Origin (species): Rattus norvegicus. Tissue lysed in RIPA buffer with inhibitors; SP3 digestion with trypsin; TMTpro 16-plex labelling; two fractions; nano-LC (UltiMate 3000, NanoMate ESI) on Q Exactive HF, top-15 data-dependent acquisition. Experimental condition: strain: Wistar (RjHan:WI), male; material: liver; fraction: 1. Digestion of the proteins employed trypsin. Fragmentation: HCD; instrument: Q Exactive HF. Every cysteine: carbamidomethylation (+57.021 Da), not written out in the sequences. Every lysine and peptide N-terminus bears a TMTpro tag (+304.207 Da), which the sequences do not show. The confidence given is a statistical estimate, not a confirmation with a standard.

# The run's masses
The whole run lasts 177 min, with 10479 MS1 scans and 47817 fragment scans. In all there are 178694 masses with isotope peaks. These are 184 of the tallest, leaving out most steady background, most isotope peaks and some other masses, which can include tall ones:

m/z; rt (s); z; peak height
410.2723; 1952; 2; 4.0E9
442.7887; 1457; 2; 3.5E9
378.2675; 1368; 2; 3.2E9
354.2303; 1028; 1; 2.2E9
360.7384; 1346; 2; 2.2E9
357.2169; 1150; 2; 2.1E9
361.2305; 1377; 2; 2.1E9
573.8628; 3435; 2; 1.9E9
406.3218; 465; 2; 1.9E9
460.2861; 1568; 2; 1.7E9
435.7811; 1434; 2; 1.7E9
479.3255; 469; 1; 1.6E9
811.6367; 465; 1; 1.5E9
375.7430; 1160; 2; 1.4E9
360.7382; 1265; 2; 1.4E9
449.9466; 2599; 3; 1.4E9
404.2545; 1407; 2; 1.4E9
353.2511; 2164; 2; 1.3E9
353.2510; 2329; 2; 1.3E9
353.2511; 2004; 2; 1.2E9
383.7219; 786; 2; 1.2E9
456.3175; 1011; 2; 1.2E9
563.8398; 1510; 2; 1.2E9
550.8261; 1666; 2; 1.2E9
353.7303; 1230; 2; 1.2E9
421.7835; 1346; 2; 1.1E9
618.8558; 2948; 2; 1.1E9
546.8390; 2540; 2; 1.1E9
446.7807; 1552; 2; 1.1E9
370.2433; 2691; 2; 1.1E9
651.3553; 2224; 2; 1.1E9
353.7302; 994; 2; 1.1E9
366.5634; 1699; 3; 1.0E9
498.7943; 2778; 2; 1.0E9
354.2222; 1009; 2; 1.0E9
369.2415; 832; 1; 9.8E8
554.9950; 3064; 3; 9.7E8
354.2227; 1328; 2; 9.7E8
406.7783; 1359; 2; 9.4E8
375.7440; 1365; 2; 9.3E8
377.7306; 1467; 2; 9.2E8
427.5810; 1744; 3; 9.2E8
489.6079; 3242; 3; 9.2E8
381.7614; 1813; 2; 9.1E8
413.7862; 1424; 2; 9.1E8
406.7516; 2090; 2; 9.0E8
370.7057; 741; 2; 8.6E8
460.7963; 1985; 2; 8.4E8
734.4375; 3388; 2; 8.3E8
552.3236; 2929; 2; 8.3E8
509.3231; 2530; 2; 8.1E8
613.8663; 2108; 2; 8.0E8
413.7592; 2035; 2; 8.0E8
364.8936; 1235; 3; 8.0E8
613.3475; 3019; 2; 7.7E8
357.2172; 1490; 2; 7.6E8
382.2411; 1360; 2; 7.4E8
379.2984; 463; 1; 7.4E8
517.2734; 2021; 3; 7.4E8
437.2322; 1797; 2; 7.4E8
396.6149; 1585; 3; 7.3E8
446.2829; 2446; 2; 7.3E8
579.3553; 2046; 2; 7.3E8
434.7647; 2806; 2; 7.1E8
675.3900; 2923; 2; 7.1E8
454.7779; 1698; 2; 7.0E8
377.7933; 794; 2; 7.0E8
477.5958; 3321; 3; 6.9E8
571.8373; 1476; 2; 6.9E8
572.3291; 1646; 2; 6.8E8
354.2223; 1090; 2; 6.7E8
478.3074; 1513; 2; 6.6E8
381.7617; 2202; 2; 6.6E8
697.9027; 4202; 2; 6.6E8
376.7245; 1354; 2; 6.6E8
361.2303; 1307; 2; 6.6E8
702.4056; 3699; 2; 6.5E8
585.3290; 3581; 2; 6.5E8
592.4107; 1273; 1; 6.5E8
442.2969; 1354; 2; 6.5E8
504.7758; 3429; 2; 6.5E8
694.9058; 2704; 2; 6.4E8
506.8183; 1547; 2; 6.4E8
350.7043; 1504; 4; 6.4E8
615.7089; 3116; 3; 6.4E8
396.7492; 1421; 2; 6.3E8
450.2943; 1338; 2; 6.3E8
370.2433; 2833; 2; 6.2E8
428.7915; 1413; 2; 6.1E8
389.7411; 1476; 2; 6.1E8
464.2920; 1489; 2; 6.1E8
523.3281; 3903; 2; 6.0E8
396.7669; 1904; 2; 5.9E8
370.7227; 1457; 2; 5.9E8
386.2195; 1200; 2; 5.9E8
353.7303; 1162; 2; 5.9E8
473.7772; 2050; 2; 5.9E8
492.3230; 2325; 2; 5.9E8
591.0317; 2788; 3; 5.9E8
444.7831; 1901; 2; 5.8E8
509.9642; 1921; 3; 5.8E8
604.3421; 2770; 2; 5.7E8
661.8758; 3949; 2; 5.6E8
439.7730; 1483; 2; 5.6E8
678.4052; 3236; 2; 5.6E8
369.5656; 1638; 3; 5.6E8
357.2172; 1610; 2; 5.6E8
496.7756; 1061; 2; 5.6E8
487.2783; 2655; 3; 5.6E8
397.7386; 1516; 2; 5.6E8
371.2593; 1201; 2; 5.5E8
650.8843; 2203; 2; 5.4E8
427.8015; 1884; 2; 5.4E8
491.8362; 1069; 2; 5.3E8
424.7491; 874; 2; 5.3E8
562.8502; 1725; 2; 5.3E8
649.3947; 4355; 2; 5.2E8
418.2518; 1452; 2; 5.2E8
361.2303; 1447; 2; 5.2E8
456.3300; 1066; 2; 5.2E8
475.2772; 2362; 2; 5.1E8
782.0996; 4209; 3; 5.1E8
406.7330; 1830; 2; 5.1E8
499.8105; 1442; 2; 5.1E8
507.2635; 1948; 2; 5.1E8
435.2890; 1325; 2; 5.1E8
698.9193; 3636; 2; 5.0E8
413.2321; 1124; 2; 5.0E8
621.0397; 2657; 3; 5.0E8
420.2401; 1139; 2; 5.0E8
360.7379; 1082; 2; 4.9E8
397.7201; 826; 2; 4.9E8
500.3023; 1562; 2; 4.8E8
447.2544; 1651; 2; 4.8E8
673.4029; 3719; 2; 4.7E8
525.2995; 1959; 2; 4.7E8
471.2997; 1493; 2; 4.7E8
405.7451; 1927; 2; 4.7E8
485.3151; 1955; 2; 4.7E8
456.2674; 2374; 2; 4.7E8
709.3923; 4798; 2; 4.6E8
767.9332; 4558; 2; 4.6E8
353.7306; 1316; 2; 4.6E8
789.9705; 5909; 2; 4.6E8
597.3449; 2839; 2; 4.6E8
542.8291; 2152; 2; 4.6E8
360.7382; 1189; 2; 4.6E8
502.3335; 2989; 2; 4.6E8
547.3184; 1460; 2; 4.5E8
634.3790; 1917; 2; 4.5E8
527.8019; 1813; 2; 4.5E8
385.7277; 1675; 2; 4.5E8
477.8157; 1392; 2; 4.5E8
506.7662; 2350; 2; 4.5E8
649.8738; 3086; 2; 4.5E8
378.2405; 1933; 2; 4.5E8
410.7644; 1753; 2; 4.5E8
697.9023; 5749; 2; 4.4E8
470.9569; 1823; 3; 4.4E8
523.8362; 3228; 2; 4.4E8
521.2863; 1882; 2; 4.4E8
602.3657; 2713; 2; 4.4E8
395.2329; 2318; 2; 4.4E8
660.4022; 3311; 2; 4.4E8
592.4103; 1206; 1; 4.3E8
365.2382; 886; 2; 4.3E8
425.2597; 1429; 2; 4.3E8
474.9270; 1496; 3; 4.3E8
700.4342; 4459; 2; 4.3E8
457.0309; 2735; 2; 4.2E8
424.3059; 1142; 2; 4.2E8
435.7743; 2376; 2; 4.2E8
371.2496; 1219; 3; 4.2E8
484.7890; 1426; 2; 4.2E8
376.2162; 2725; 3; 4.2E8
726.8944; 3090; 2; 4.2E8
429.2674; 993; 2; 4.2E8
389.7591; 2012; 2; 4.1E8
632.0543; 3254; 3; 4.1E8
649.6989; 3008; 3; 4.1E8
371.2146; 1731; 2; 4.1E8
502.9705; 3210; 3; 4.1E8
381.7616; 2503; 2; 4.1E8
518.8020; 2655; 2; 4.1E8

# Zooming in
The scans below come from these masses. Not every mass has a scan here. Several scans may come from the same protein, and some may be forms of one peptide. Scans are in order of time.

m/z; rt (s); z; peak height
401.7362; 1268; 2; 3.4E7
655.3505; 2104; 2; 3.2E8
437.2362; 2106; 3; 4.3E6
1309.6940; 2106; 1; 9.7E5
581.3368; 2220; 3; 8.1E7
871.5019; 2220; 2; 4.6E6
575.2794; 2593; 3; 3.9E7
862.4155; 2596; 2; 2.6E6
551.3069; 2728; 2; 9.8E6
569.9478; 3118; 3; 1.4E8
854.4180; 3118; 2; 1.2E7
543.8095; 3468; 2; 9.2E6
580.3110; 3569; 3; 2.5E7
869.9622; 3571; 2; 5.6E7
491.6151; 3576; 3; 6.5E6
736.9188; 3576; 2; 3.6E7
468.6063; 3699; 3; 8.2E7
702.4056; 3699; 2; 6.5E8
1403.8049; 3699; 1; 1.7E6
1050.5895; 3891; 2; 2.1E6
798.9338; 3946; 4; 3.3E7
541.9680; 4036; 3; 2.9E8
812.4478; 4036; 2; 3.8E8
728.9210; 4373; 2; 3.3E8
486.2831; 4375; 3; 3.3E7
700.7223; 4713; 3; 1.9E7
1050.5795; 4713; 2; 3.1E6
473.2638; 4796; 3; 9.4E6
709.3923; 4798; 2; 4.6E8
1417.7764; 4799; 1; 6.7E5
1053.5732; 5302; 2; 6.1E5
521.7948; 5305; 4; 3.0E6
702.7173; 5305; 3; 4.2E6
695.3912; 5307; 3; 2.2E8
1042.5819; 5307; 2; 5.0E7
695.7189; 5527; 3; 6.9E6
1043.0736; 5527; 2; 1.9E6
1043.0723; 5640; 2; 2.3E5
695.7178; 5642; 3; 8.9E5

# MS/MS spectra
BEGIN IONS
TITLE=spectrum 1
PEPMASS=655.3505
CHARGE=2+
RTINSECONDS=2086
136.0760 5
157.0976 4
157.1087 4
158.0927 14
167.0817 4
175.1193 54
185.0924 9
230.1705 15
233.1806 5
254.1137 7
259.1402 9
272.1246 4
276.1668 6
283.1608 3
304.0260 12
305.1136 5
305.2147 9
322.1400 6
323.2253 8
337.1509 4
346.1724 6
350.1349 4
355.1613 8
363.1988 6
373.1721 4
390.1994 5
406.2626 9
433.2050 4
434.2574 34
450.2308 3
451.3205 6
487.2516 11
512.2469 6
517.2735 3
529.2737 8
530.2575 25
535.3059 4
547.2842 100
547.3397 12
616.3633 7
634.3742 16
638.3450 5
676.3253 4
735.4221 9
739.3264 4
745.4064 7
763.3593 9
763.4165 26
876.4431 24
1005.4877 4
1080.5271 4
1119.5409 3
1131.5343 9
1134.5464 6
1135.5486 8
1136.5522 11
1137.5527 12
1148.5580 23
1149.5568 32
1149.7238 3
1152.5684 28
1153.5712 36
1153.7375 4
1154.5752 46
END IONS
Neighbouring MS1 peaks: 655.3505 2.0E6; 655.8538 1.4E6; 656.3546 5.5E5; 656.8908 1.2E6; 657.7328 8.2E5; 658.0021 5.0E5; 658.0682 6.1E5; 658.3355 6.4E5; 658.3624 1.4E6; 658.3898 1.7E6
Peak labels: y1 +R (175.1193); y2 +T (276.1668); y3 +S (363.1988); y4 +S (450.2308); y5 +P (547.2842); y6 +E (676.3253); y7 +S (763.3593); y8 +L (876.4431); b1 +E (434.2574); b2 +L (547.3397); b3 +S (634.3742); b4 +E (763.4165); y1-H2O (157.1087); y1-NH3 (158.0927); y2-NH3 (259.1402); y3-NH3 (346.1724); y4-NH3 (433.2050); y5-H2O (529.2737); y5-NH3 (530.2575); b3-H2O (616.3633); b4-H2O (745.4064); a1 (406.2626); a4 (735.4221); PS-CO internal (157.0976); PS-H2O internal (167.0817); PS internal (185.0924); PSS-H2O internal (254.1137); PSS internal (272.1246); PSST internal (373.1721); cleaved tag (305.2147)
Sequence: ELSEPSSTR, probability 99%
From: Carbamoyl-phosphate synthase [ammonia], mitochondrial (Cps1, P07756)

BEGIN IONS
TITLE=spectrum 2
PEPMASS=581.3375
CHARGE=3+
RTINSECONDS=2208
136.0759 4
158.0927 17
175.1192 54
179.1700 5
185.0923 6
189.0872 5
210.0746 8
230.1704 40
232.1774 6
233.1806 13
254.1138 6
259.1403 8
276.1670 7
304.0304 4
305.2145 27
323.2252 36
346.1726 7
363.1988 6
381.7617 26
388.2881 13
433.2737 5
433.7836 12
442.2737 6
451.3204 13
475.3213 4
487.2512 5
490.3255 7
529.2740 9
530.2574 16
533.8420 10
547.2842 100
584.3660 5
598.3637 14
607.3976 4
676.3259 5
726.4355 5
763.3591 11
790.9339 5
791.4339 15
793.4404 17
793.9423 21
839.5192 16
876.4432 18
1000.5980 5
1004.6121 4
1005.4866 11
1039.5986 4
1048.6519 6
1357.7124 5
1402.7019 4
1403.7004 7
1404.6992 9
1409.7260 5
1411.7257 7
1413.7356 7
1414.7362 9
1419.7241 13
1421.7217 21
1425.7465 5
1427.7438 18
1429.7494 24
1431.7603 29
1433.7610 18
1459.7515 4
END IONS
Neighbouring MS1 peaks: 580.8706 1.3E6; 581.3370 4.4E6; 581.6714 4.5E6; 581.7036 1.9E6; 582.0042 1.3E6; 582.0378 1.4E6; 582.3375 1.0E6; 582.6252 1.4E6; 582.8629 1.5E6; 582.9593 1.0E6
Compared with scan 1, this peptide measures about 432.30 Da heavier. Shared peaks include that scan's y1, y2, y3, y5, y6, y7 and y8.
Peak labels: y1 +R (175.1192); y2 +T (276.1670); y3 +S (363.1988); y5 +PS (547.2842); y6 +E (676.3259); y7 +S (763.3591); y8 +L (876.4432); y9 +E (1005.4866); b2++ +KE (433.7836); b3++ +L (490.3255); b4++ +S (533.8420); b5++ +E (598.3637); y1-NH3 (158.0927); y2-NH3 (259.1403); y3-NH3 (346.1726); y5-H2O (529.2740); y5-NH3 (530.2574); cleaved tag (305.2145)
Sequence: KELSEPSSTR, probability 99%
From: Carbamoyl-phosphate synthase [ammonia], mitochondrial (Cps1, P07756)

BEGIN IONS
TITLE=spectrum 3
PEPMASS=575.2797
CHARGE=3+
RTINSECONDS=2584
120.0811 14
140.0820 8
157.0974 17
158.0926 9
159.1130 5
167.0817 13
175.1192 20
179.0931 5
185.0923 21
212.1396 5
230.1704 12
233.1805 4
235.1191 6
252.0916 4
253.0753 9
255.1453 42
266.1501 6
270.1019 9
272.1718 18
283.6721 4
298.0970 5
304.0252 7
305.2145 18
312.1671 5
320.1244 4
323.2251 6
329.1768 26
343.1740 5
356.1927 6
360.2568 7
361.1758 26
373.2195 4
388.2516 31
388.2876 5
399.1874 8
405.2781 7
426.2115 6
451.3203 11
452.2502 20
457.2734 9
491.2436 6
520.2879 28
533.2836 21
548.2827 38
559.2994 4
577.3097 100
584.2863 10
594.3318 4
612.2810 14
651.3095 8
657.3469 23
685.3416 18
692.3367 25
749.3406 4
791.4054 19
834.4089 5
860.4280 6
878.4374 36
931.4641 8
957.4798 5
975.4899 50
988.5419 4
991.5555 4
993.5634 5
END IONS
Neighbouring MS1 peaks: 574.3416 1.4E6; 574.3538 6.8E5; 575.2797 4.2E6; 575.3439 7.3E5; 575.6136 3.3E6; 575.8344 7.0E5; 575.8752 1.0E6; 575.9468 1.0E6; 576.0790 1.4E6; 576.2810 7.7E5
Peak labels: y1 +R (175.1192); y2 +P (272.1718); y3 +T (373.2195); y4 +F (520.2879); y5 +G (577.3097); y6 +D (692.3367); y7 +V (791.4054); y8 +S (878.4374); y9 +P (975.4899); b1 +M[Oxidation] (452.2502); b2 +C (612.2810); b3 +H (749.3406); y1-NH3 (158.0926); y2-NH3 (255.1453); y3-NH3 (356.1927); y5-H2O (559.2994); y8-H2O (860.4280); y9-H2O (957.4798); b2-CH4SO (548.2827); b3-CH4SO (685.3416); a2 (584.2863); PS-CO internal (157.0974); PS-H2O internal (167.0817); PS internal (185.0923); HP internal (235.1191); CH-CO internal (270.1019); CH internal (298.0970); DGF internal (320.1244); PSVD internal (399.1874); imm(F) (120.0811); cleaved tag (305.2145)
Sequence: M[Oxidation]CHPSVDGFTPR, probability 99%
From: Carbamoyl-phosphate synthase [ammonia], mitochondrial (Cps1, P07756)

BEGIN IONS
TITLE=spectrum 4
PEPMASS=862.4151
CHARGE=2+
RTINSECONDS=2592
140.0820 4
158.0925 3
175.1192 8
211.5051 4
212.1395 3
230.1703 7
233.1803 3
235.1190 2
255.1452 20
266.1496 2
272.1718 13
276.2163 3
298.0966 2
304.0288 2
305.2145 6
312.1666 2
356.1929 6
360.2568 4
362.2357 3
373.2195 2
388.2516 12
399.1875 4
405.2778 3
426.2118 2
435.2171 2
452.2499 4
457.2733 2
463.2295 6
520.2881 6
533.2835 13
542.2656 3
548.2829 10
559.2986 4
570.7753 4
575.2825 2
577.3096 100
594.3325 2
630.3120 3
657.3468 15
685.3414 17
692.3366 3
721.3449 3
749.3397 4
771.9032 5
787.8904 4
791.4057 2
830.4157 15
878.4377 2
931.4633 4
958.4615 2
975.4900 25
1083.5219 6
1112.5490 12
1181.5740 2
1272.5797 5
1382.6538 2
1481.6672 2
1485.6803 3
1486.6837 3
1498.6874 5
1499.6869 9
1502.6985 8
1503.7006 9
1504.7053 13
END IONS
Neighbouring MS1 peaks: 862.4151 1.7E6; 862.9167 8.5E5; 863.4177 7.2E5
The same neutral mass as scan 3, at another charge and at about the same time. The peaks in common include scan 3's y2, y3, y4, y5, y6, y7, y8 and y9.
Peak labels: y1 +R (175.1192); y2 +P (272.1718); y3 +T (373.2195); y4 +F (520.2881); y5 +G (577.3096); y6 +D (692.3366); y7 +V (791.4057); y8 +S (878.4377); y9 +P (975.4900); y10 +H (1112.5490); y11 +C (1272.5797); b1 +M[Oxidation] (452.2499); b3 +CH (749.3397); y1-NH3 (158.0925); y2-NH3 (255.1452); y3-NH3 (356.1929); y5-H2O (559.2986); y9-NH3 (958.4615); b2-CH4SO (548.2829); b3-CH4SO (685.3414); b7-CH4SO (1083.5219); a3 (721.3449); precursor-CH4SO++ (830.4157); HP internal (235.1190); CH internal (298.0966); PSVD internal (399.1875); cleaved tag (305.2145)
Sequence: M[Oxidation]CHPSVDGFTPR, probability 99%
From: Carbamoyl-phosphate synthase [ammonia], mitochondrial (Cps1, P07756)

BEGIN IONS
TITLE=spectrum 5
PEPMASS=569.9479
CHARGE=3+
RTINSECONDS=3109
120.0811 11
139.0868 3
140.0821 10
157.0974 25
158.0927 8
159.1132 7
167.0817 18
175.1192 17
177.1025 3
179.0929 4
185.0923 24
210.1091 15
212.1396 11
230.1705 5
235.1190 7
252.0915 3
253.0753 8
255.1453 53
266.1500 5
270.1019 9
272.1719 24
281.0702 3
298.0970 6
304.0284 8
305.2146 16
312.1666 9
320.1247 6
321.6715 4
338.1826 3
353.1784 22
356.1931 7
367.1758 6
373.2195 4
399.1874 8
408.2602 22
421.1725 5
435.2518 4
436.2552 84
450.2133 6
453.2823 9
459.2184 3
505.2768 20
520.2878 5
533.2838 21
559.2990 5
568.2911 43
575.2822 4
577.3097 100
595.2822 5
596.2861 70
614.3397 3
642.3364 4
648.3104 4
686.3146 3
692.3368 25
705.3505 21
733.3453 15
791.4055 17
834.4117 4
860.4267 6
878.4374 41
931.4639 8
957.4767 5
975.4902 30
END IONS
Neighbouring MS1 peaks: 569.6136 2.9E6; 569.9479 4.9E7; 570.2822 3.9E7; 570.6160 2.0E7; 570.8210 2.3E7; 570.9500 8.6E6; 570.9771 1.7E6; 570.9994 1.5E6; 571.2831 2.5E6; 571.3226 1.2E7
Relative to scan 4, this peptide measures about 15.99 Da lighter. The peaks in common include that scan's y2, y3, y4, y5, y6, y7, y8 and y9. Moved by the same mass: scan 4's b1 to 436.2552, b3 to 733.3453.
Peak labels: y1 +R (175.1192); y2 +P (272.1719); y3 +T (373.2195); y4 +F (520.2878); y5 +G (577.3097); y6 +D (692.3368); y7 +V (791.4055); y8 +S (878.4374); y9 +P (975.4902); b1 +M (436.2552); b2 +C (596.2861); b3 +H (733.3453); b3++ (367.1758); b5++ +PS (459.2184); y1-NH3 (158.0927); y2-NH3 (255.1453); y3-NH3 (356.1931); y5-H2O (559.2990); y8-H2O (860.4267); y9-H2O (957.4767); b5-H2O++ (450.2133); a1 (408.2602); a2 (568.2911); a3 (705.3505); PS-CO internal (157.0974); PS-H2O internal (167.0817); PS internal (185.0923); HP internal (235.1190); CH-CO internal (270.1019); CH internal (298.0970); DGF internal (320.1247); PSVD internal (399.1874); DGFT internal (421.1725); imm(F) (120.0811); cleaved tag (305.2146)
Sequence: MCHPSVDGFTPR, probability 99%
From: Carbamoyl-phosphate synthase [ammonia], mitochondrial (Cps1, P07756)

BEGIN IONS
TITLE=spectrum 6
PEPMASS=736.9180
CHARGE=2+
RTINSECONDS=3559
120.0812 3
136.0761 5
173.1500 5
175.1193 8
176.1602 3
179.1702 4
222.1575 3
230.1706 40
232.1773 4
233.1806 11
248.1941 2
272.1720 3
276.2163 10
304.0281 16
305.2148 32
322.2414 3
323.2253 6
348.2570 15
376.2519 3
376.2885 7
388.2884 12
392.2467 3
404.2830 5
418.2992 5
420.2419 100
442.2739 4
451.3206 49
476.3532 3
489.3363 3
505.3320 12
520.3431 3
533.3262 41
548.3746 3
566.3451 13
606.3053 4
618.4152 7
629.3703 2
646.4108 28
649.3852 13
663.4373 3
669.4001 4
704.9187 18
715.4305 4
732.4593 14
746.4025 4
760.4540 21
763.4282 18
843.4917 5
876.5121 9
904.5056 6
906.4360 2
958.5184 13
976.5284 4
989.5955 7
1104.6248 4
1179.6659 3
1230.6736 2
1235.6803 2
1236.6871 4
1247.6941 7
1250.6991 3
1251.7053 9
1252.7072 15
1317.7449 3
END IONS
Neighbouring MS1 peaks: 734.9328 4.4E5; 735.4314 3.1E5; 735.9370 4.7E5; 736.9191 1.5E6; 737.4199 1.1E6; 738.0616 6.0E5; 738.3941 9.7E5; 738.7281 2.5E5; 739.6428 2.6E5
Peak labels: y1 +K (451.3206); y2 +D (566.3451); b1 +D (420.2419); b2 +I (533.3262); b3 +L (646.4108); b4 +N (760.4540); y3-CH4SO (649.3852); y4-CH4SO (763.4282); y5-CH4SO (876.5121); y6-CH4SO (989.5955); b5-CH4SO (843.4917); b6-CH4SO (958.5184); a1 (392.2467); a2 (505.3320); a3 (618.4152); a4 (732.4593); precursor-CH4SO++ (704.9187); cleaved tag (305.2148)
Sequence: DILNM[Oxidation]DK, probability 99%
From: Carbamoyl-phosphate synthase [ammonia], mitochondrial (Cps1, P07756)

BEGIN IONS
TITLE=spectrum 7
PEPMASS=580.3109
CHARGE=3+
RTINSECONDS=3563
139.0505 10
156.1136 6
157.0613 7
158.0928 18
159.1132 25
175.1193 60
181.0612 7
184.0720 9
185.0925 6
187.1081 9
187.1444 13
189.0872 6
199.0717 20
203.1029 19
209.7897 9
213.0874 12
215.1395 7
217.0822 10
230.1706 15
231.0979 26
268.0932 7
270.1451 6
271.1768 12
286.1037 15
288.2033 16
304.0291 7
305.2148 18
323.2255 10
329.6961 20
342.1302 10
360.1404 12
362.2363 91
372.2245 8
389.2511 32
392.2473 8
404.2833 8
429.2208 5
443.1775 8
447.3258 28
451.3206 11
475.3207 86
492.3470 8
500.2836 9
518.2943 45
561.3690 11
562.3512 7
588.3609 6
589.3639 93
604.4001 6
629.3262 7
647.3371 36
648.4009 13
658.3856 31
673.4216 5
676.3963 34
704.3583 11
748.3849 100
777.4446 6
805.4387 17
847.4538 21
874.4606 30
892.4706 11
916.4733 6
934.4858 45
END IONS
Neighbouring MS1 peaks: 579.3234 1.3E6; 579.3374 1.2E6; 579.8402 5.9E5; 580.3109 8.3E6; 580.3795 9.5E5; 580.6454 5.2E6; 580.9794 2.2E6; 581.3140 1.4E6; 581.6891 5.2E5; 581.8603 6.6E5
Peak labels: y1 +R (175.1193); y2 +L (288.2033); y3 +T (389.2511); y4 +E (518.2943); y5 +E (647.3371); y6 +T (748.3849); y7 +V (847.4538); y8 +S (934.4858); b1 +G (362.2363); b2 +L (475.3207); b3 +N (589.3639); b4 +S (676.3963); b5 +E (805.4387); b6 +S (892.4706); y1-NH3 (158.0928); y2-NH3 (271.1768); y3-NH3 (372.2245); y4-H2O (500.2836); y5-H2O (629.3262); y8-H2O (916.4733); b4-H2O (658.3856); b6-H2O (874.4606); a2 (447.3258); a3 (561.3690); a4 (648.4009); a5 (777.4446); SV-CO internal (159.1132); SV internal (187.1081); TL-CO internal (187.1444); SE-CO internal (189.0872); SE-H2O internal (199.0717); TE-CO internal (203.1029); TE-H2O internal (213.0874); TL internal (215.1395); SE internal (217.0822); TE internal (231.0979); TEE-H2O internal (342.1302); TEE internal (360.1404); cleaved tag (305.2148)
Sequence: GLNSESVTEETLR, probability 99%
From: Carbamoyl-phosphate synthase [ammonia], mitochondrial (Cps1, P07756)

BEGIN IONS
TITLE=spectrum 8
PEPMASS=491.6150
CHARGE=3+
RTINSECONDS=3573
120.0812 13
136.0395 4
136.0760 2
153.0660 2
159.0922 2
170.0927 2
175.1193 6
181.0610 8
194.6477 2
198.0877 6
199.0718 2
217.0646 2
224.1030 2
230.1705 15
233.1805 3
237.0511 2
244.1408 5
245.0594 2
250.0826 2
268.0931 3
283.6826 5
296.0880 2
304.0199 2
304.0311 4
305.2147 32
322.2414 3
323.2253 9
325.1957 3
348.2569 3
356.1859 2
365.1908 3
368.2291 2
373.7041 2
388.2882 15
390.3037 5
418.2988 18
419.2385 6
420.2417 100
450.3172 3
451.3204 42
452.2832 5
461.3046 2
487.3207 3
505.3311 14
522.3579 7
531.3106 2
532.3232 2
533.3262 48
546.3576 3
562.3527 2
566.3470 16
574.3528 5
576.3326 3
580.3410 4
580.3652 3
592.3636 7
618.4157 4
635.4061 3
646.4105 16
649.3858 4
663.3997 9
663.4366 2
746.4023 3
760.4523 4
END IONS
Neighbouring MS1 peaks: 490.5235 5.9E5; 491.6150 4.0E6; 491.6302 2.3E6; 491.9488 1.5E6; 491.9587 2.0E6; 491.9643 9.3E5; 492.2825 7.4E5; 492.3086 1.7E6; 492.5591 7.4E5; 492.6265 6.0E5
The same neutral mass as scan 6, in a different charge state and at about the same time. The peaks in common include that scan's b1, b2, b3, b4, y1 and y2.
Peak labels: y1 +K (451.3204); y2 +D (566.3470); b1 +D (420.2417); b2 +I (533.3262); b3 +L (646.4105); b4 +N (760.4523); y3-CH4SO (649.3858); a2 (505.3311); a3 (618.4157); cleaved tag (305.2147)
Sequence: DILNM[Oxidation]DK, probability 99%
From: Carbamoyl-phosphate synthase [ammonia], mitochondrial (Cps1, P07756)

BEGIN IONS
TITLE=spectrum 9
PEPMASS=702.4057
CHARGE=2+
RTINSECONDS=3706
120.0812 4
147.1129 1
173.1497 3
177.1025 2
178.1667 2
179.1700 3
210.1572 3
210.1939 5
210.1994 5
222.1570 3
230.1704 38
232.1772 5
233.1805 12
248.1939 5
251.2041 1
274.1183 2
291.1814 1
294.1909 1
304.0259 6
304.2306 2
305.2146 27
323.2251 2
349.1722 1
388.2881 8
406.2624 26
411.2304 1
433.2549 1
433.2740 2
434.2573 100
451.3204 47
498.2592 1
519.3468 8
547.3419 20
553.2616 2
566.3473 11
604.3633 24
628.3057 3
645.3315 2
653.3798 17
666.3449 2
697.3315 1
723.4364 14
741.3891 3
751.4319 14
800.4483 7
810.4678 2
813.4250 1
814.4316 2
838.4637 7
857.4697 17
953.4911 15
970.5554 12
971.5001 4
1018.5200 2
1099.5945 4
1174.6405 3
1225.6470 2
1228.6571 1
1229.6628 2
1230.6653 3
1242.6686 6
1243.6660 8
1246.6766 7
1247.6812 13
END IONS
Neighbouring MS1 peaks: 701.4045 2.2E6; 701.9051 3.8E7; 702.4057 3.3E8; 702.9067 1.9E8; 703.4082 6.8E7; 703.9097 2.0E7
Peak labels: y1 +K (451.3204); y2 +D (566.3473); y3 +S (653.3798); y4 +F (800.4483); y5 +G (857.4697); y6 +I (970.5554); b1 +E (434.2573); b2 +I (547.3419); b3 +G (604.3633); b4 +F (751.4319); b5 +S (838.4637); b6 +D (953.4911); a1 (406.2624); a2 (519.3468); a4 (723.4364); a5 (810.4678); imm(F) (120.0812); cleaved tag (305.2146)
Sequence: EIGFSDK, probability 99%
From: Carbamoyl-phosphate synthase [ammonia], mitochondrial (Cps1, P07756)

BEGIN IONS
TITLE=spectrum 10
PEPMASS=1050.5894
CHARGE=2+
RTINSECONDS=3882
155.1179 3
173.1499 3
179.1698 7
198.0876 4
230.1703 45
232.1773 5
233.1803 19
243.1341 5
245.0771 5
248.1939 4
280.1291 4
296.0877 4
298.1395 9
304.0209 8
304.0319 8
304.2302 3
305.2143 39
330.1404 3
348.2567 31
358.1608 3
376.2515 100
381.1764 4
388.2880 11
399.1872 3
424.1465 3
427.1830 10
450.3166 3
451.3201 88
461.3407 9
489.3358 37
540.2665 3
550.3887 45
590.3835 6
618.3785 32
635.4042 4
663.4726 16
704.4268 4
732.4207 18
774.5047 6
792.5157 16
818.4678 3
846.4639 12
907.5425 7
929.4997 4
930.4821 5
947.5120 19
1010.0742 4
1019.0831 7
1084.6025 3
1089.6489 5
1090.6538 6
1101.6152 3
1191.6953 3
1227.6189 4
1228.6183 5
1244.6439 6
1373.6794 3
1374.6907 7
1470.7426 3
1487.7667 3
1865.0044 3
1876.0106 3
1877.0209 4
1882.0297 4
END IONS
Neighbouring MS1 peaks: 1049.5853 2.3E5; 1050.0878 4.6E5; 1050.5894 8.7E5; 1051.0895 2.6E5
Peak labels: y1 +K (451.3201); y2 +V (550.3887); y3 +I (663.4726); y4 +E (792.5157); y5 +D (907.5425); b1 +A (376.2515); b2 +L (489.3358); b3 +E (618.3785); b4 +N (732.4207); b5 +N (846.4639); y4-H2O (774.5047); y7-H2O (1089.6489); b6-CH4SO (929.4997); b9-CH4SO (1244.6439); b10-CH4SO (1373.6794); a1 (348.2567); a2 (461.3407); a3 (590.3835); a4 (704.4268); a5 (818.4678); LE internal (243.1341); DE internal (245.0771); LDE internal (358.1608); cleaved tag (305.2143); y7-H2O isotope (1090.6538)
Sequence: ALENNM[Oxidation]SLDEIVK, probability 90%
From: Carbamoyl-phosphate synthase [ammonia], mitochondrial (Cps1, P07756)

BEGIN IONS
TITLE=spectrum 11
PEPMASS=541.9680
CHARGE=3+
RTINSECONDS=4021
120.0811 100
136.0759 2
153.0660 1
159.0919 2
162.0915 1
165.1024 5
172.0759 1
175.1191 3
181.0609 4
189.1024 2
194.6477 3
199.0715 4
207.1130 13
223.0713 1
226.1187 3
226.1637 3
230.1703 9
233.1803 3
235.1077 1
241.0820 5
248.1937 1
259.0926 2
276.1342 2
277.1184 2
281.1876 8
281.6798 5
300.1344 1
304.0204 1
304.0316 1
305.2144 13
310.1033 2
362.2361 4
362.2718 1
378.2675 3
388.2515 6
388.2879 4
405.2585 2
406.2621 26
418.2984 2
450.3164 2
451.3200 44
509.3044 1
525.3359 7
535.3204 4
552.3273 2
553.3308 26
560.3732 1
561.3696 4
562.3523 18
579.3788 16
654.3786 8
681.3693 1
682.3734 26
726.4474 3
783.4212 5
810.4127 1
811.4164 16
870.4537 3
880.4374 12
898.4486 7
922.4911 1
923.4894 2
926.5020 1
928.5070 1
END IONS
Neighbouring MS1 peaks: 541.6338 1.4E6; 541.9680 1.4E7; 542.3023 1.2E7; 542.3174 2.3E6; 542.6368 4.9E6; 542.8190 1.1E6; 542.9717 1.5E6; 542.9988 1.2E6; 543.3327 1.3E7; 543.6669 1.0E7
Peak labels: y1 +K (451.3200); y1++ (226.1637); y2 +Q (579.3788); y3 +F (726.4474); b1 +T (406.2621); b2 +F (553.3308); b3 +E (682.3734); b4 +E (811.4164); b5 +S (898.4486); y2-H2O (561.3696); y2-NH3 (562.3523); y2-NH3++ (281.6798); b2-H2O (535.3204); b5-H2O (880.4374); a1 (378.2675); a2 (525.3359); a3 (654.3786); a4 (783.4212); a5 (870.4537); SF-CO internal (207.1130); SF internal (235.1077); EE-H2O internal (241.0820); EE internal (259.0926); FQ internal (276.1342); FE internal (277.1184); imm(F) (120.0811); cleaved tag (305.2144)
Sequence: TFEESFQK, probability 99%
From: Carbamoyl-phosphate synthase [ammonia], mitochondrial (Cps1, P07756)

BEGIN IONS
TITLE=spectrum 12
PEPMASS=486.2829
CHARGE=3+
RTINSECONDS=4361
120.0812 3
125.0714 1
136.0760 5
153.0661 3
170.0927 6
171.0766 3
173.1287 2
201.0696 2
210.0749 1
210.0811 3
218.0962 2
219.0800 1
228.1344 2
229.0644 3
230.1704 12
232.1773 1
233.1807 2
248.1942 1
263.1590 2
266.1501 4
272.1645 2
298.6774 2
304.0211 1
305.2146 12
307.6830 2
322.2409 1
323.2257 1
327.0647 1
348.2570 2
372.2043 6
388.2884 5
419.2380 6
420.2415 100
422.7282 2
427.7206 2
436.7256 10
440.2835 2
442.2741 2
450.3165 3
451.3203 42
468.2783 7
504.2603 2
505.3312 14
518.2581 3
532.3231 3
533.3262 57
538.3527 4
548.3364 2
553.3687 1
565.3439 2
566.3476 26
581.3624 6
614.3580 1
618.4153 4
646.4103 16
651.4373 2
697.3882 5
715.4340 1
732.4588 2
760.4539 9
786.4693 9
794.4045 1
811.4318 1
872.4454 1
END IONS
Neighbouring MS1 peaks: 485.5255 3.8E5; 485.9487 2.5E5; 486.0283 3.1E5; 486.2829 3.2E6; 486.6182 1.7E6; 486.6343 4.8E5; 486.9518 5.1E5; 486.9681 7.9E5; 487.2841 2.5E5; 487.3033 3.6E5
Relative to scan 6, the neutral mass is about 15.99 Da lighter. The peaks in common include that scan's b1, b2, b3, b4, y1 and y2.
Peak labels: y1 +K (451.3203); y2 +D (566.3476); y3 +M (697.3882); y4 +N (811.4318); b1 +D (420.2415); b2 +I (533.3262); b3 +L (646.4103); b4 +N (760.4539); y2-H2O (548.3364); y4-NH3 (794.4045); a2 (505.3312); a3 (618.4153); a4 (732.4588); LN internal (228.1344); cleaved tag (305.2146)
Sequence: DILNMDK, probability 99%
From: Carbamoyl-phosphate synthase [ammonia], mitochondrial (Cps1, P07756)

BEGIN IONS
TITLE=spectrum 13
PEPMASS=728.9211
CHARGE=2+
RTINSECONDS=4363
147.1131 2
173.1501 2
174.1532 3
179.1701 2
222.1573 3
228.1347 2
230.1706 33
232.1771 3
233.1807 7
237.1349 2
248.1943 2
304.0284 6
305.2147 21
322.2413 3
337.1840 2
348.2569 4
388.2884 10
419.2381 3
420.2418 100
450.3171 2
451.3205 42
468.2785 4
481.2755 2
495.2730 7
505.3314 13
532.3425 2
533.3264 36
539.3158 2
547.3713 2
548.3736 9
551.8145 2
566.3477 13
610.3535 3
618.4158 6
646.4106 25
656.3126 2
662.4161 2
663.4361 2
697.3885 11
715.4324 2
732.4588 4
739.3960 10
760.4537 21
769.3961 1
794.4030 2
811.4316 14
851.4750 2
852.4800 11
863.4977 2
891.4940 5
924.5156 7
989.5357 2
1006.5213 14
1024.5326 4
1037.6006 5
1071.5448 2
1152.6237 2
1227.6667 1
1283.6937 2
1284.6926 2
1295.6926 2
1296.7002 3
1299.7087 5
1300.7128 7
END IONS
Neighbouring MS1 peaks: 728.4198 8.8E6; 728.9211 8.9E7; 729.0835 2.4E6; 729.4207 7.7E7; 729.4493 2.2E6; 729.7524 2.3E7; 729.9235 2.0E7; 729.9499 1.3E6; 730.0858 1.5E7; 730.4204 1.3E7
The same neutral mass as scan 12, at another charge and at about the same time. Recurring here: scan 12's b1, b2, b3, b4, y1, y2, y3 and y4.
Peak labels: y1 +K (451.3205); y2 +D (566.3477); y3 +M (697.3885); y4 +N (811.4316); y5 +L (924.5156); y6 +I (1037.6006); b1 +D (420.2418); b2 +I (533.3264); b3 +L (646.4106); b4 +N (760.4537); b5 +M (891.4940); b6 +D (1006.5213); y4-NH3 (794.4030); a2 (505.3314); a3 (618.4158); a4 (732.4588); a5 (863.4977); LN internal (228.1347); cleaved tag (305.2147)
Sequence: DILNMDK, probability 99%
From: Carbamoyl-phosphate synthase [ammonia], mitochondrial (Cps1, P07756)
Likely co-fragmented peptide: YAAELHLVHWNPK (3+), giving b2 (539.3158); y2 (548.3736); b3 (610.3535); y3 (662.4161); b4 (739.3960); b5 (852.4800); b6 (989.5357)

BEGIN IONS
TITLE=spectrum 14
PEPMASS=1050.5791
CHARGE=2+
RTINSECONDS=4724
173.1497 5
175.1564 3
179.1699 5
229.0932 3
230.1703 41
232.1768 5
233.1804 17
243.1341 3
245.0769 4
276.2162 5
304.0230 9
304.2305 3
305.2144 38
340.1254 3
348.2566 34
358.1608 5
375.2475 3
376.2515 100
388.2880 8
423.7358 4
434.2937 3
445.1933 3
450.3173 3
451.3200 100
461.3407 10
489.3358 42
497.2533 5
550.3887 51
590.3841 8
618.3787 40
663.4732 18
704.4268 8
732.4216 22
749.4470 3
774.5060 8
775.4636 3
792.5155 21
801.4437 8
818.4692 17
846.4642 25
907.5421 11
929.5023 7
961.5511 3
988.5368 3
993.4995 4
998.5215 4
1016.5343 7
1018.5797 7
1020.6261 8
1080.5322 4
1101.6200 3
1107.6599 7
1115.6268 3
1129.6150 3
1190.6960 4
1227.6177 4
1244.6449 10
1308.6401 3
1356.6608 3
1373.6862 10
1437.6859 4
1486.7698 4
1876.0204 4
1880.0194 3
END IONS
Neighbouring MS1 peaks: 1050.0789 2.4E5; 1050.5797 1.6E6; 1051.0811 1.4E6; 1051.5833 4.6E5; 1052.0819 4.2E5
Same precursor as scan 10, but 14 min later. Recurring here: scan 10's b3, b4, b5, y1, y2, y3, y4 and y5.
Peak labels: y1 +K (451.3200); y2 +V (550.3887); y3 +I (663.4732); y4 +E (792.5155); y5 +D (907.5421); y6 +L (1020.6261); y7 +S (1107.6599); b1 +A (376.2515); b2 +L (489.3358); b3 +E (618.3787); b4 +N (732.4216); b5 +N (846.4642); b6 +M[Oxidation] (993.4995); b7 +S (1080.5322); b9 +LD (1308.6401); b10 +E (1437.6859); y1-NH3 (434.2937); y4-H2O (774.5060); y8-CH4SO (1190.6960); b6-CH4SO (929.5023); b7-CH4SO (1016.5343); b8-CH4SO (1129.6150); b9-CH4SO (1244.6449); b10-CH4SO (1373.6862); b11-CH4SO (1486.7698); a1 (348.2566); a2 (461.3407); a3 (590.3841); a4 (704.4268); a5 (818.4692); precursor-CH4SO++ (1018.5797); NN internal (229.0932); LE internal (243.1341); DE internal (245.0769); LDE internal (358.1608); SLDE internal (445.1933); cleaved tag (305.2144)
Sequence: ALENNM[Oxidation]SLDEIVK, probability 99%
From: Carbamoyl-phosphate synthase [ammonia], mitochondrial (Cps1, P07756)

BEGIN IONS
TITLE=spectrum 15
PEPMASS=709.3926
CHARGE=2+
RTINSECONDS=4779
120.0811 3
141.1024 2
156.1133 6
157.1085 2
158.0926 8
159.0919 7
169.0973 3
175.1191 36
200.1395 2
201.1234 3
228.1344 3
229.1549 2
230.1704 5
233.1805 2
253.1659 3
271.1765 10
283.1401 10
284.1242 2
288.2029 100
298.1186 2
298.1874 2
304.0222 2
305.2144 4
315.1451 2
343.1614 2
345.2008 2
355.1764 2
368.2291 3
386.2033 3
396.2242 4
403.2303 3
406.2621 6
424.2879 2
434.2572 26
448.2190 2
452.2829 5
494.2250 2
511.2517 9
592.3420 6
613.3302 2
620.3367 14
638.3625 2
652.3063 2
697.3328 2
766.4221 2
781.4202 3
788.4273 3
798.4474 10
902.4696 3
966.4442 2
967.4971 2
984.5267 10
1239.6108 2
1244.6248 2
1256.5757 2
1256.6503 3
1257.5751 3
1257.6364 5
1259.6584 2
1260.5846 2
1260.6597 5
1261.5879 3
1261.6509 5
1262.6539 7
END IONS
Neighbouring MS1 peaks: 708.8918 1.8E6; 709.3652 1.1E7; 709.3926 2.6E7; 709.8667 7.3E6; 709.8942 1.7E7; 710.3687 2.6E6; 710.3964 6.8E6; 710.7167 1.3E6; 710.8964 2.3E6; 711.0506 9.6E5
Peak labels: y1 +R (175.1191); y2 +L (288.2029); y3 +D (403.2303); y7 (798.4474); y8 +W (984.5267); b1 +E (434.2572); b2 +W (620.3367); b4 +PA (788.4273); b5 +N (902.4696); y1-H2O (157.1085); y1-NH3 (158.0926); y2-NH3 (271.1765); y3-NH3 (386.2033); y5-NH3 (613.3302); y7-NH3 (781.4202); y8-NH3 (967.4971); a1 (406.2621); a2 (592.3420); PA-CO internal (141.1024); PA internal (169.0973); NL-CO internal (200.1395); NL internal (228.1344); PAN internal (283.1401); NLD internal (343.1614); WPA internal (355.1764); PANL internal (396.2242); PANLD internal (511.2517); imm(W) (159.0919); cleaved tag (305.2144)
Sequence: EWPANLDLR, probability 99%
From: Carbamoyl-phosphate synthase [ammonia], mitochondrial (Cps1, P07756)
Likely co-fragmented peptide: FWQFGGSER (2+), giving y4 (448.2190); b2 (638.3625); y6 (652.3063); b3 (766.4221); y8 (966.4442)

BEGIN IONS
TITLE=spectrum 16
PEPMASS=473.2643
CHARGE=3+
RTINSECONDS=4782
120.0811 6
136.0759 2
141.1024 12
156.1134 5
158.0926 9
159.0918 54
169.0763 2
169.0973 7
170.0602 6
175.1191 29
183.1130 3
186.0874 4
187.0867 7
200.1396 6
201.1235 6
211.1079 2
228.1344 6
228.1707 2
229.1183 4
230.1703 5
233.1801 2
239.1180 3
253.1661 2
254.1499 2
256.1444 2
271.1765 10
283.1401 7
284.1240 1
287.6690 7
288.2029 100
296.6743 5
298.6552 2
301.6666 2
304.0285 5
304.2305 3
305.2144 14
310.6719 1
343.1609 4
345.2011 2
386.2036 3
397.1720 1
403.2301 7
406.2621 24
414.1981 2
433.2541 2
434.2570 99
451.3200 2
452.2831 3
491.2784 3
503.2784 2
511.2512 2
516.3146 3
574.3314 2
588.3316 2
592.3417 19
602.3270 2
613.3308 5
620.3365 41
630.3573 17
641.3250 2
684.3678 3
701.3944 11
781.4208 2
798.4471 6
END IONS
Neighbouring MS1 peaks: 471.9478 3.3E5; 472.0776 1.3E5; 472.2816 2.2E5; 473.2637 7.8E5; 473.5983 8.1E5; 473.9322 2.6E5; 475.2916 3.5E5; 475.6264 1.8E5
Same neutral mass as scan 15, at another charge and at about the same time. Recurring here: that scan's b1, b2, y1, y2, y3 and y7.
Peak labels: y1 +R (175.1191); y2 +L (288.2029); y3 +D (403.2301); y4 +L (516.3146); y5 +N (630.3573); y6 +A (701.3944); y7 +P (798.4471); b1 +E (434.2570); b2 +W (620.3365); y1-NH3 (158.0926); y2-NH3 (271.1765); y3-NH3 (386.2036); y5-NH3 (613.3308); y6-NH3 (684.3678); y7-NH3 (781.4208); b2-H2O (602.3270); a1 (406.2621); a2 (592.3417); PA-CO internal (141.1024); PA internal (169.0973); AN internal (186.0874); NL-CO internal (200.1396); LD-CO internal (201.1235); NL internal (228.1344); LD internal (229.1183); PAN internal (283.1401); NLD internal (343.1609); ANLD internal (414.1981); PANLD internal (511.2512); imm(W) (159.0918); cleaved tag (305.2144)
Sequence: EWPANLDLR, probability 99%
From: Carbamoyl-phosphate synthase [ammonia], mitochondrial (Cps1, P07756)

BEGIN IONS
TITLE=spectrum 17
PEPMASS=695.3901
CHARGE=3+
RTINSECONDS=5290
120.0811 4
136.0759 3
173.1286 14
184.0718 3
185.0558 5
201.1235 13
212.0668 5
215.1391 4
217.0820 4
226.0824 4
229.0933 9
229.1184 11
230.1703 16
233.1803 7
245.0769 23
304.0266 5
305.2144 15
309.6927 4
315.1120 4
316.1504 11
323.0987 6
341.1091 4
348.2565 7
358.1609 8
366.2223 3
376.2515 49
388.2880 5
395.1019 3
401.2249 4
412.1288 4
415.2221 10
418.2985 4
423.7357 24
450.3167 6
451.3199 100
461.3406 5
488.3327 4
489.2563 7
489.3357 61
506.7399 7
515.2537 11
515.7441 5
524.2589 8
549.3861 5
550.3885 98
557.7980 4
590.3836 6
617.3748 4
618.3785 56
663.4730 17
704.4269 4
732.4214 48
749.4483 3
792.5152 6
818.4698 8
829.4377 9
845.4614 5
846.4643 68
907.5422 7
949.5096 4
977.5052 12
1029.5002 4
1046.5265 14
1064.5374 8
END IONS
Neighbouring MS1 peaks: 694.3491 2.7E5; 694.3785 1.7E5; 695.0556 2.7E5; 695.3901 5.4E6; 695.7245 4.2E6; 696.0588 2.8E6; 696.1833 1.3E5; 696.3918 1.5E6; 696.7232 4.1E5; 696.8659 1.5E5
Relative to scan 14, this peptide measures about 16.00 Da lighter. The peaks in common include scan 14's b3, b4, b5, y1, y2, y3, y4 and y5. Moved by the same mass: scan 14's b6 to 977.5052, b7 to 1064.5374.
Peak labels: y1 +K (451.3199); y2 +V (550.3885); y3 +I (663.4730); y4 +E (792.5152); y5 +D (907.5422); b1 +A (376.2515); b2 +L (489.3357); b3 +E (618.3785); b4 +N (732.4214); b5 +N (846.4643); b6 +M (977.5052); b7 +S (1064.5374); b5-NH3 (829.4377); b7-H2O (1046.5265); a1 (348.2565); a2 (461.3406); a3 (590.3836); a4 (704.4269); a5 (818.4698); a6 (949.5096); SL-CO internal (173.1286); SL internal (201.1235); DE-CO internal (217.0820); NN internal (229.0933); LD internal (229.1184); DE internal (245.0769); SLD internal (316.1504); LDE internal (358.1609); cleaved tag (305.2144)
Sequence: ALENNMSLDEIVK, probability 99%
From: Carbamoyl-phosphate synthase [ammonia], mitochondrial (Cps1, P07756)

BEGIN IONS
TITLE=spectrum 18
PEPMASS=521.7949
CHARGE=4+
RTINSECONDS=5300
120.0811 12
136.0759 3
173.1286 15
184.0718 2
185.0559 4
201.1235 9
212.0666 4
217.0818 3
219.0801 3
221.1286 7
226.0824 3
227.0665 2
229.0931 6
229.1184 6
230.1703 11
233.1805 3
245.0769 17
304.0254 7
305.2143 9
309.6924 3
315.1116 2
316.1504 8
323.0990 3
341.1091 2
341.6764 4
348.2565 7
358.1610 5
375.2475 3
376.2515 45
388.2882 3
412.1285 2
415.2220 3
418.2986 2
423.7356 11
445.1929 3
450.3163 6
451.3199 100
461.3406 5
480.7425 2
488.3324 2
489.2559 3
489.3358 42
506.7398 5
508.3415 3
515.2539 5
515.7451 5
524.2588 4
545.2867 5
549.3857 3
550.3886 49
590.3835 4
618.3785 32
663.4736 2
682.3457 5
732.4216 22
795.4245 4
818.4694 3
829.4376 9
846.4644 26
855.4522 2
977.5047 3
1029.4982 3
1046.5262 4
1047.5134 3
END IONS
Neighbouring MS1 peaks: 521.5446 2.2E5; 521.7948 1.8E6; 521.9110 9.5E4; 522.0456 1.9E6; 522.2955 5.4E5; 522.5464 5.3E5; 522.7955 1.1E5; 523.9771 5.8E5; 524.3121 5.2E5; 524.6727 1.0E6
The same neutral mass as scan 17, at another charge and at about the same time. The peaks in common include that scan's b2, b3, b4, b5, b6, y1, y2 and y3.
Peak labels: y1 +K (451.3199); y2 +V (550.3886); y3 +I (663.4736); b1 +A (376.2515); b2 +L (489.3358); b3 +E (618.3785); b4 +N (732.4216); b5 +N (846.4644); b6 +M (977.5047); b5-NH3 (829.4376); b7-H2O (1046.5262); b7-NH3 (1047.5134); a1 (348.2565); a2 (461.3406); a3 (590.3835); a5 (818.4694); SL-CO internal (173.1286); SL internal (201.1235); DE-CO internal (217.0818); MS internal (219.0801); DE-H2O internal (227.0665); NN internal (229.0931); LD internal (229.1184); DE internal (245.0769); SLD internal (316.1504); LDE internal (358.1610); SLDE internal (445.1929); cleaved tag (305.2143)
Sequence: ALENNMSLDEIVK, probability 99%
From: Carbamoyl-phosphate synthase [ammonia], mitochondrial (Cps1, P07756)

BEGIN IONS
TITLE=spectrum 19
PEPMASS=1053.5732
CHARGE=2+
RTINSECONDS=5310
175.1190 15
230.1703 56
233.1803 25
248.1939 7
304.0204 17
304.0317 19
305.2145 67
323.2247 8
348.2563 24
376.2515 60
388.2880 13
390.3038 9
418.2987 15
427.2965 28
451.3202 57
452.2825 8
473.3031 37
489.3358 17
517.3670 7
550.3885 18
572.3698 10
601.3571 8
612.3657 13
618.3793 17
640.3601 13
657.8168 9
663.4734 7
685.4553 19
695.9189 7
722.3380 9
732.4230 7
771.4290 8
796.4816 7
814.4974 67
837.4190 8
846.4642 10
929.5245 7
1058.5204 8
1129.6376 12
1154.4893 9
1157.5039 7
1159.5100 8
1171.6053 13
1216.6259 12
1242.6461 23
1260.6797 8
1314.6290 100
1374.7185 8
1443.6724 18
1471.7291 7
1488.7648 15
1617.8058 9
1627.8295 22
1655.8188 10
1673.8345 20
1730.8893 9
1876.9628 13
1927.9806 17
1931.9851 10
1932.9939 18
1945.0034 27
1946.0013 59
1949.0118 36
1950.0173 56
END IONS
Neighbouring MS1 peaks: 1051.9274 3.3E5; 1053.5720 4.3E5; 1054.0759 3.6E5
Against scan 18, this peptide measures about 21.98 Da heavier. Recurring here: scan 18's b1, b2, b3, b4, b5, y1, y2 and y3.
Peak labels: y1 +K (451.3202); y2 +V (550.3885); y3 +I (663.4734); y5 +D[Cation:Na]E (929.5245); y7 +SL (1129.6376); y8 +M (1260.6797); y9 +N (1374.7185); y10 +N (1488.7648); y11 +E (1617.8058); y12 +L (1730.8893); b1 +A (376.2515); b2 +L (489.3358); b3 +E (618.3793); b4 +N (732.4230); b5 +N (846.4642); b9 (1314.6290); b10 +E (1443.6724); b12 +IV (1655.8188); y10-NH3 (1471.7291); a1 (348.2563); a12 (1627.8295); cleaved tag (305.2145)
Sequence: ALENNMSLDEIVK plus a sodium ion in place of a proton (+21.982 Da), site not determined, probability 90%
From: Carbamoyl-phosphate synthase [ammonia], mitochondrial (Cps1, P07756)

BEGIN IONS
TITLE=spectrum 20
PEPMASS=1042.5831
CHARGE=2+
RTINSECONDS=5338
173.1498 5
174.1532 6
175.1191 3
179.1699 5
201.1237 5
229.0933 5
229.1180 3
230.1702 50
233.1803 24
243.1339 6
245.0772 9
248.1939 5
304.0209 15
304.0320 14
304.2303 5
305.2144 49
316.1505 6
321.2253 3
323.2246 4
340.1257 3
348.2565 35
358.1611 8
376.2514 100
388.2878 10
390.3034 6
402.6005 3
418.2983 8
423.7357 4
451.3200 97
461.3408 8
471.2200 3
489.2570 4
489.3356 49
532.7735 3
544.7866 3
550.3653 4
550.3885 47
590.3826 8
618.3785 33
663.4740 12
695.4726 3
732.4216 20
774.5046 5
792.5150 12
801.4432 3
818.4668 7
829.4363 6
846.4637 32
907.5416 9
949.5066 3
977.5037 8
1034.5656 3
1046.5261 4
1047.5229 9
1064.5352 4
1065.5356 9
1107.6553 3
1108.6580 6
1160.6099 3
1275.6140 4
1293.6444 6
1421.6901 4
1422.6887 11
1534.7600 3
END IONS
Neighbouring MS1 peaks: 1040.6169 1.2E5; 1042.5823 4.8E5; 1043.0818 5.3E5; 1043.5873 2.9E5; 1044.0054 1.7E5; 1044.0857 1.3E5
The same neutral mass as scan 18, in a different charge state. Shared peaks include that scan's b2, b3, b4, b5, b6, y1, y2 and y3.
Peak labels: y1 +K (451.3200); y2 +V (550.3885); y3 +I (663.4740); y4 +E (792.5150); y5 +D (907.5416); y7 +SL (1107.6553); b1 +A (376.2514); b2 +L (489.3356); b3 +E (618.3785); b4 +N (732.4216); b5 +N (846.4637); b6 +M (977.5037); b7 +S (1064.5352); b10 +LDE (1421.6901); y4-H2O (774.5046); b5-NH3 (829.4363); b7-H2O (1046.5261); b9-NH3 (1275.6140); a1 (348.2565); a2 (461.3408); a3 (590.3826); a5 (818.4668); a6 (949.5066); SL internal (201.1237); NN internal (229.0933); LD internal (229.1180); LE internal (243.1339); DE internal (245.0772); SLD internal (316.1505); LDE internal (358.1611); LENN internal (471.2200); cleaved tag (305.2144)
Sequence: ALENNMSLDEIVK, probability 99%
From: Carbamoyl-phosphate synthase [ammonia], mitochondrial (Cps1, P07756)

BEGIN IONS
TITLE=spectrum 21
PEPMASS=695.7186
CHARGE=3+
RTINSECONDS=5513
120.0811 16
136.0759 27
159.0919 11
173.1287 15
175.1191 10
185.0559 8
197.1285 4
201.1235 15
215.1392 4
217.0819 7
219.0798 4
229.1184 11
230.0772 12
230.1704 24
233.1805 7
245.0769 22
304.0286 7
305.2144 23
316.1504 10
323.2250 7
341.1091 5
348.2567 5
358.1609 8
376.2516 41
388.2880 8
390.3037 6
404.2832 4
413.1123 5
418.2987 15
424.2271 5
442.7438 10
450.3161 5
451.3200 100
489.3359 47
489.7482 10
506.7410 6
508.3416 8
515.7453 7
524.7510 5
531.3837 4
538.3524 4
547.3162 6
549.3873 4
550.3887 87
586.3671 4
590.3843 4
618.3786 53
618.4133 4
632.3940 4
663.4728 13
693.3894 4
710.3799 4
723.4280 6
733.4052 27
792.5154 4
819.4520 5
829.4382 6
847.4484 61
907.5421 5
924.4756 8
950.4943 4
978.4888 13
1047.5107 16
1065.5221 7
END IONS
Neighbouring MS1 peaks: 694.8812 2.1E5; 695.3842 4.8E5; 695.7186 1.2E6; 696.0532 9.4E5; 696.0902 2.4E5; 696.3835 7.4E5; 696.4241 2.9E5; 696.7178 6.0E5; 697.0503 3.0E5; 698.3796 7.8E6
Against scan 20, this peptide measures about 0.98 Da heavier. Shared peaks include that scan's b1, b2, b3, y1, y2, y3, y4 and y5. Shifted by that mass: that scan's b4 to 733.4052, b5 to 847.4484, b6 to 978.4888, b7 to 1065.5221.
Peak labels: y1 +K (451.3200); y2 +V (550.3887); y3 +I (663.4728); y4 +E (792.5154); y5 +D (907.5421); b1 +A (376.2516); b2 +L (489.3359); b3 +E (618.3786); b4 +N[Deamidated] (733.4052); b5 +N (847.4484); b6 +M (978.4888); b7 +S (1065.5221); b5-H2O (829.4382); b7-H2O (1047.5107); a1 (348.2567); a3 (590.3843); a5 (819.4520); a6 (950.4943); SL-CO internal (173.1287); SL internal (201.1235); EN[Deamidated]-CO internal (217.0819); MS internal (219.0798); LD internal (229.1184); N[Deamidated]N internal (230.0772); EN[Deamidated] internal (245.0769); SLD internal (316.1504); LEN[Deamidated] internal (358.1609); cleaved tag (305.2144)
Sequence: ALEN[Deamidated]NMSLDEIVK, probability 98%
From: Carbamoyl-phosphate synthase [ammonia], mitochondrial (Cps1, P07756)

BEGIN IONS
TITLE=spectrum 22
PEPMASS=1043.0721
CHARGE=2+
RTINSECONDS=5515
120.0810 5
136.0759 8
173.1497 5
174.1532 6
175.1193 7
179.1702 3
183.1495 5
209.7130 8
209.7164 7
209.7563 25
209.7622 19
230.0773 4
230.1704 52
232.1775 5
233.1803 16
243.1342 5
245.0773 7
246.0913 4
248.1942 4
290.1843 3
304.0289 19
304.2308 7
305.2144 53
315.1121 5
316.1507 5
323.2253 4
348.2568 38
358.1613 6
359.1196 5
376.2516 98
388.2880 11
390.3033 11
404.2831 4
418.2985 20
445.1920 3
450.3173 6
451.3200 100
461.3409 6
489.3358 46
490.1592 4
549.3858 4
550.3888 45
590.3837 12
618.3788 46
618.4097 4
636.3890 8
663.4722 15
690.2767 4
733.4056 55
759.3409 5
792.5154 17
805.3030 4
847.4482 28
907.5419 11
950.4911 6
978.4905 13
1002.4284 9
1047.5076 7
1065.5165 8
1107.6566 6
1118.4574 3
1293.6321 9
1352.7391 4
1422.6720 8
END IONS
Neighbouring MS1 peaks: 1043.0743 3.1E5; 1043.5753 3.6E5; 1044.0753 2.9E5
The same neutral mass as scan 21, at another charge and at about the same time. Recurring here: scan 21's b5, b6, b7, y1, y2, y3, y4 and y5.
Peak labels: y1 +K (451.3200); y2 +V (550.3888); y3 +I (663.4722); y4 +E (792.5154); y5 +D (907.5419); y7 +SL (1107.6566); y9 +NM (1352.7391); b1 +A (376.2516); b2 +L (489.3358); b3 +E (618.3788); b4 +N[Deamidated] (733.4056); b5 +N (847.4482); b6 +M (978.4905); b7 +S (1065.5165); b9 +LD (1293.6321); b10 +E (1422.6720); b7-H2O (1047.5076); a1 (348.2568); a2 (461.3409); a3 (590.3837); a6 (950.4911); N[Deamidated]N internal (230.0773); LE internal (243.1342); EN[Deamidated] internal (245.0773); NM internal (246.0913); SLD internal (316.1507); LEN[Deamidated] internal (358.1613); EN[Deamidated]N internal (359.1196); SLDE internal (445.1920); EN[Deamidated]NM internal (490.1592); cleaved tag (305.2144)
Sequence: ALEN[Deamidated]NMSLDEIVK, probability 99%
From: Carbamoyl-phosphate synthase [ammonia], mitochondrial (Cps1, P07756)

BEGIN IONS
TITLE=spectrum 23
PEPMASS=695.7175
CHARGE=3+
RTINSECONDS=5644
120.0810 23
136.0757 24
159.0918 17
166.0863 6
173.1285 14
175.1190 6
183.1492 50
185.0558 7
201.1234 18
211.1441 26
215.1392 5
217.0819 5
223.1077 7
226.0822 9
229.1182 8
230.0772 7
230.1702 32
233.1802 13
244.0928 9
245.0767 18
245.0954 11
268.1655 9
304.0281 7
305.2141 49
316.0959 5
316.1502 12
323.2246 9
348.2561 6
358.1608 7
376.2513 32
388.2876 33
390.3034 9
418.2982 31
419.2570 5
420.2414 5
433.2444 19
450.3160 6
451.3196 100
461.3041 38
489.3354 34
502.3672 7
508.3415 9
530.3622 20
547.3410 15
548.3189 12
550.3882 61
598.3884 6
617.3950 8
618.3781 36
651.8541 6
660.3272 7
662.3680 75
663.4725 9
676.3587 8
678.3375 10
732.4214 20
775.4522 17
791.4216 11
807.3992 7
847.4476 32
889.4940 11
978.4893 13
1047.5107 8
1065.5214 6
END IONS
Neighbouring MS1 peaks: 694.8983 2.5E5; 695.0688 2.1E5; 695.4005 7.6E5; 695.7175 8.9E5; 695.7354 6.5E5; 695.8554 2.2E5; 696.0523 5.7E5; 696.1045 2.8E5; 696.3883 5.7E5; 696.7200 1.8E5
The same neutral mass as scan 22, in a different charge state, but 2 min later. A modification may sit on another residue here, which would move the fragments between the two sites. Shared peaks include scan 22's b2, b3, b5, b6, b7, y1, y2 and y3.
Peak labels: y1 +K (451.3196); y2 +V (550.3882); y3 +I (663.4725); b1 +A (376.2513); b2 +L (489.3354); b3 +E (618.3781); b4 +N (732.4214); b5 +N[Deamidated] (847.4476); b6 +M (978.4893); b7 +S (1065.5214); b7-H2O (1047.5107); a1 (348.2561); SLD internal (316.1502); LDE internal (358.1608); cleaved tag (305.2141)
Sequence: ALENN[Deamidated]MSLDEIVK, probability 98%
From: Carbamoyl-phosphate synthase [ammonia], mitochondrial (Cps1, P07756)

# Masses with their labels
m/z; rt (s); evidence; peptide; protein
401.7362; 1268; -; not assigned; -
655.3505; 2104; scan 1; ELSEPSSTR; Cps1
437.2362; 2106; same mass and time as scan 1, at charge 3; ELSEPSSTR; Cps1
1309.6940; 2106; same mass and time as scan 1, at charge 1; ELSEPSSTR; Cps1
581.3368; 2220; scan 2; KELSEPSSTR; Cps1
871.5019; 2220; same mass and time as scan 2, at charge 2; KELSEPSSTR; Cps1
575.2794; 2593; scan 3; M[Oxidation]CHPSVDGFTPR; Cps1
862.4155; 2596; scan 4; M[Oxidation]CHPSVDGFTPR; Cps1
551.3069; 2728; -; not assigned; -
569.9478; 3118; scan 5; MCHPSVDGFTPR; Cps1
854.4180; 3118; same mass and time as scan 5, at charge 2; MCHPSVDGFTPR; Cps1
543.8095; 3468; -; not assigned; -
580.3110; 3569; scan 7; GLNSESVTEETLR; Cps1
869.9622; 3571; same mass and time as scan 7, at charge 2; GLNSESVTEETLR; Cps1
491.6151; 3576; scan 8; DILNM[Oxidation]DK; Cps1
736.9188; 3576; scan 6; DILNM[Oxidation]DK; Cps1
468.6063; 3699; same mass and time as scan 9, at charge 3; EIGFSDK; Cps1
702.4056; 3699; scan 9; EIGFSDK; Cps1
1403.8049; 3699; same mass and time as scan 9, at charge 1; EIGFSDK; Cps1
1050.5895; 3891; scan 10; ALENNM[Oxidation]SLDEIVK; Cps1
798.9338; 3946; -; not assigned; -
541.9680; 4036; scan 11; TFEESFQK; Cps1
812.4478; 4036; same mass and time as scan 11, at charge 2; TFEESFQK; Cps1
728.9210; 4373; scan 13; DILNMDK; Cps1
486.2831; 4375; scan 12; DILNMDK; Cps1
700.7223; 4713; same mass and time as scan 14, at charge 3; ALENNM[Oxidation]SLDEIVK; Cps1
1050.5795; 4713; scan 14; ALENNM[Oxidation]SLDEIVK; Cps1
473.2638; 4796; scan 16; EWPANLDLR; Cps1
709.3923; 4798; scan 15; EWPANLDLR; Cps1
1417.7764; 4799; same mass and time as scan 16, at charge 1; EWPANLDLR; Cps1
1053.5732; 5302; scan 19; ALENNMSLDEIVK with a sodium ion in place of a proton (+21.982 Da); the site is not settled; Cps1
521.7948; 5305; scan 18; ALENNMSLDEIVK; Cps1
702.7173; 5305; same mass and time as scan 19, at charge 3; ALENNMSLDEIVK, carrying a sodium ion in place of a proton (+21.982 Da) at an undetermined site; Cps1
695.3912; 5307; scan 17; ALENNMSLDEIVK; Cps1
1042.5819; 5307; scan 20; ALENNMSLDEIVK; Cps1
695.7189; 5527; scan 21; ALEN[Deamidated]NMSLDEIVK; Cps1
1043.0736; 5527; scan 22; ALEN[Deamidated]NMSLDEIVK; Cps1
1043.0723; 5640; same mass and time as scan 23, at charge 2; ALENN[Deamidated]MSLDEIVK; Cps1
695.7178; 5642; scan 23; ALENN[Deamidated]MSLDEIVK; Cps1

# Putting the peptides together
- Scans 1, 2, 3, 4, 5, 6, 7, 8, 9, 10, 11, 12, 13, 14, 15, 16, 17, 18, 19, 20, 21, 22 and 23: 9 peptides of Carbamoyl-phosphate synthase [ammonia], mitochondrial (Cps1, P07756). These scans cover residues 804-811, 815-826, 832-850, 857-869, 883-889, 893-905 and 909-915 of its 1500 residues.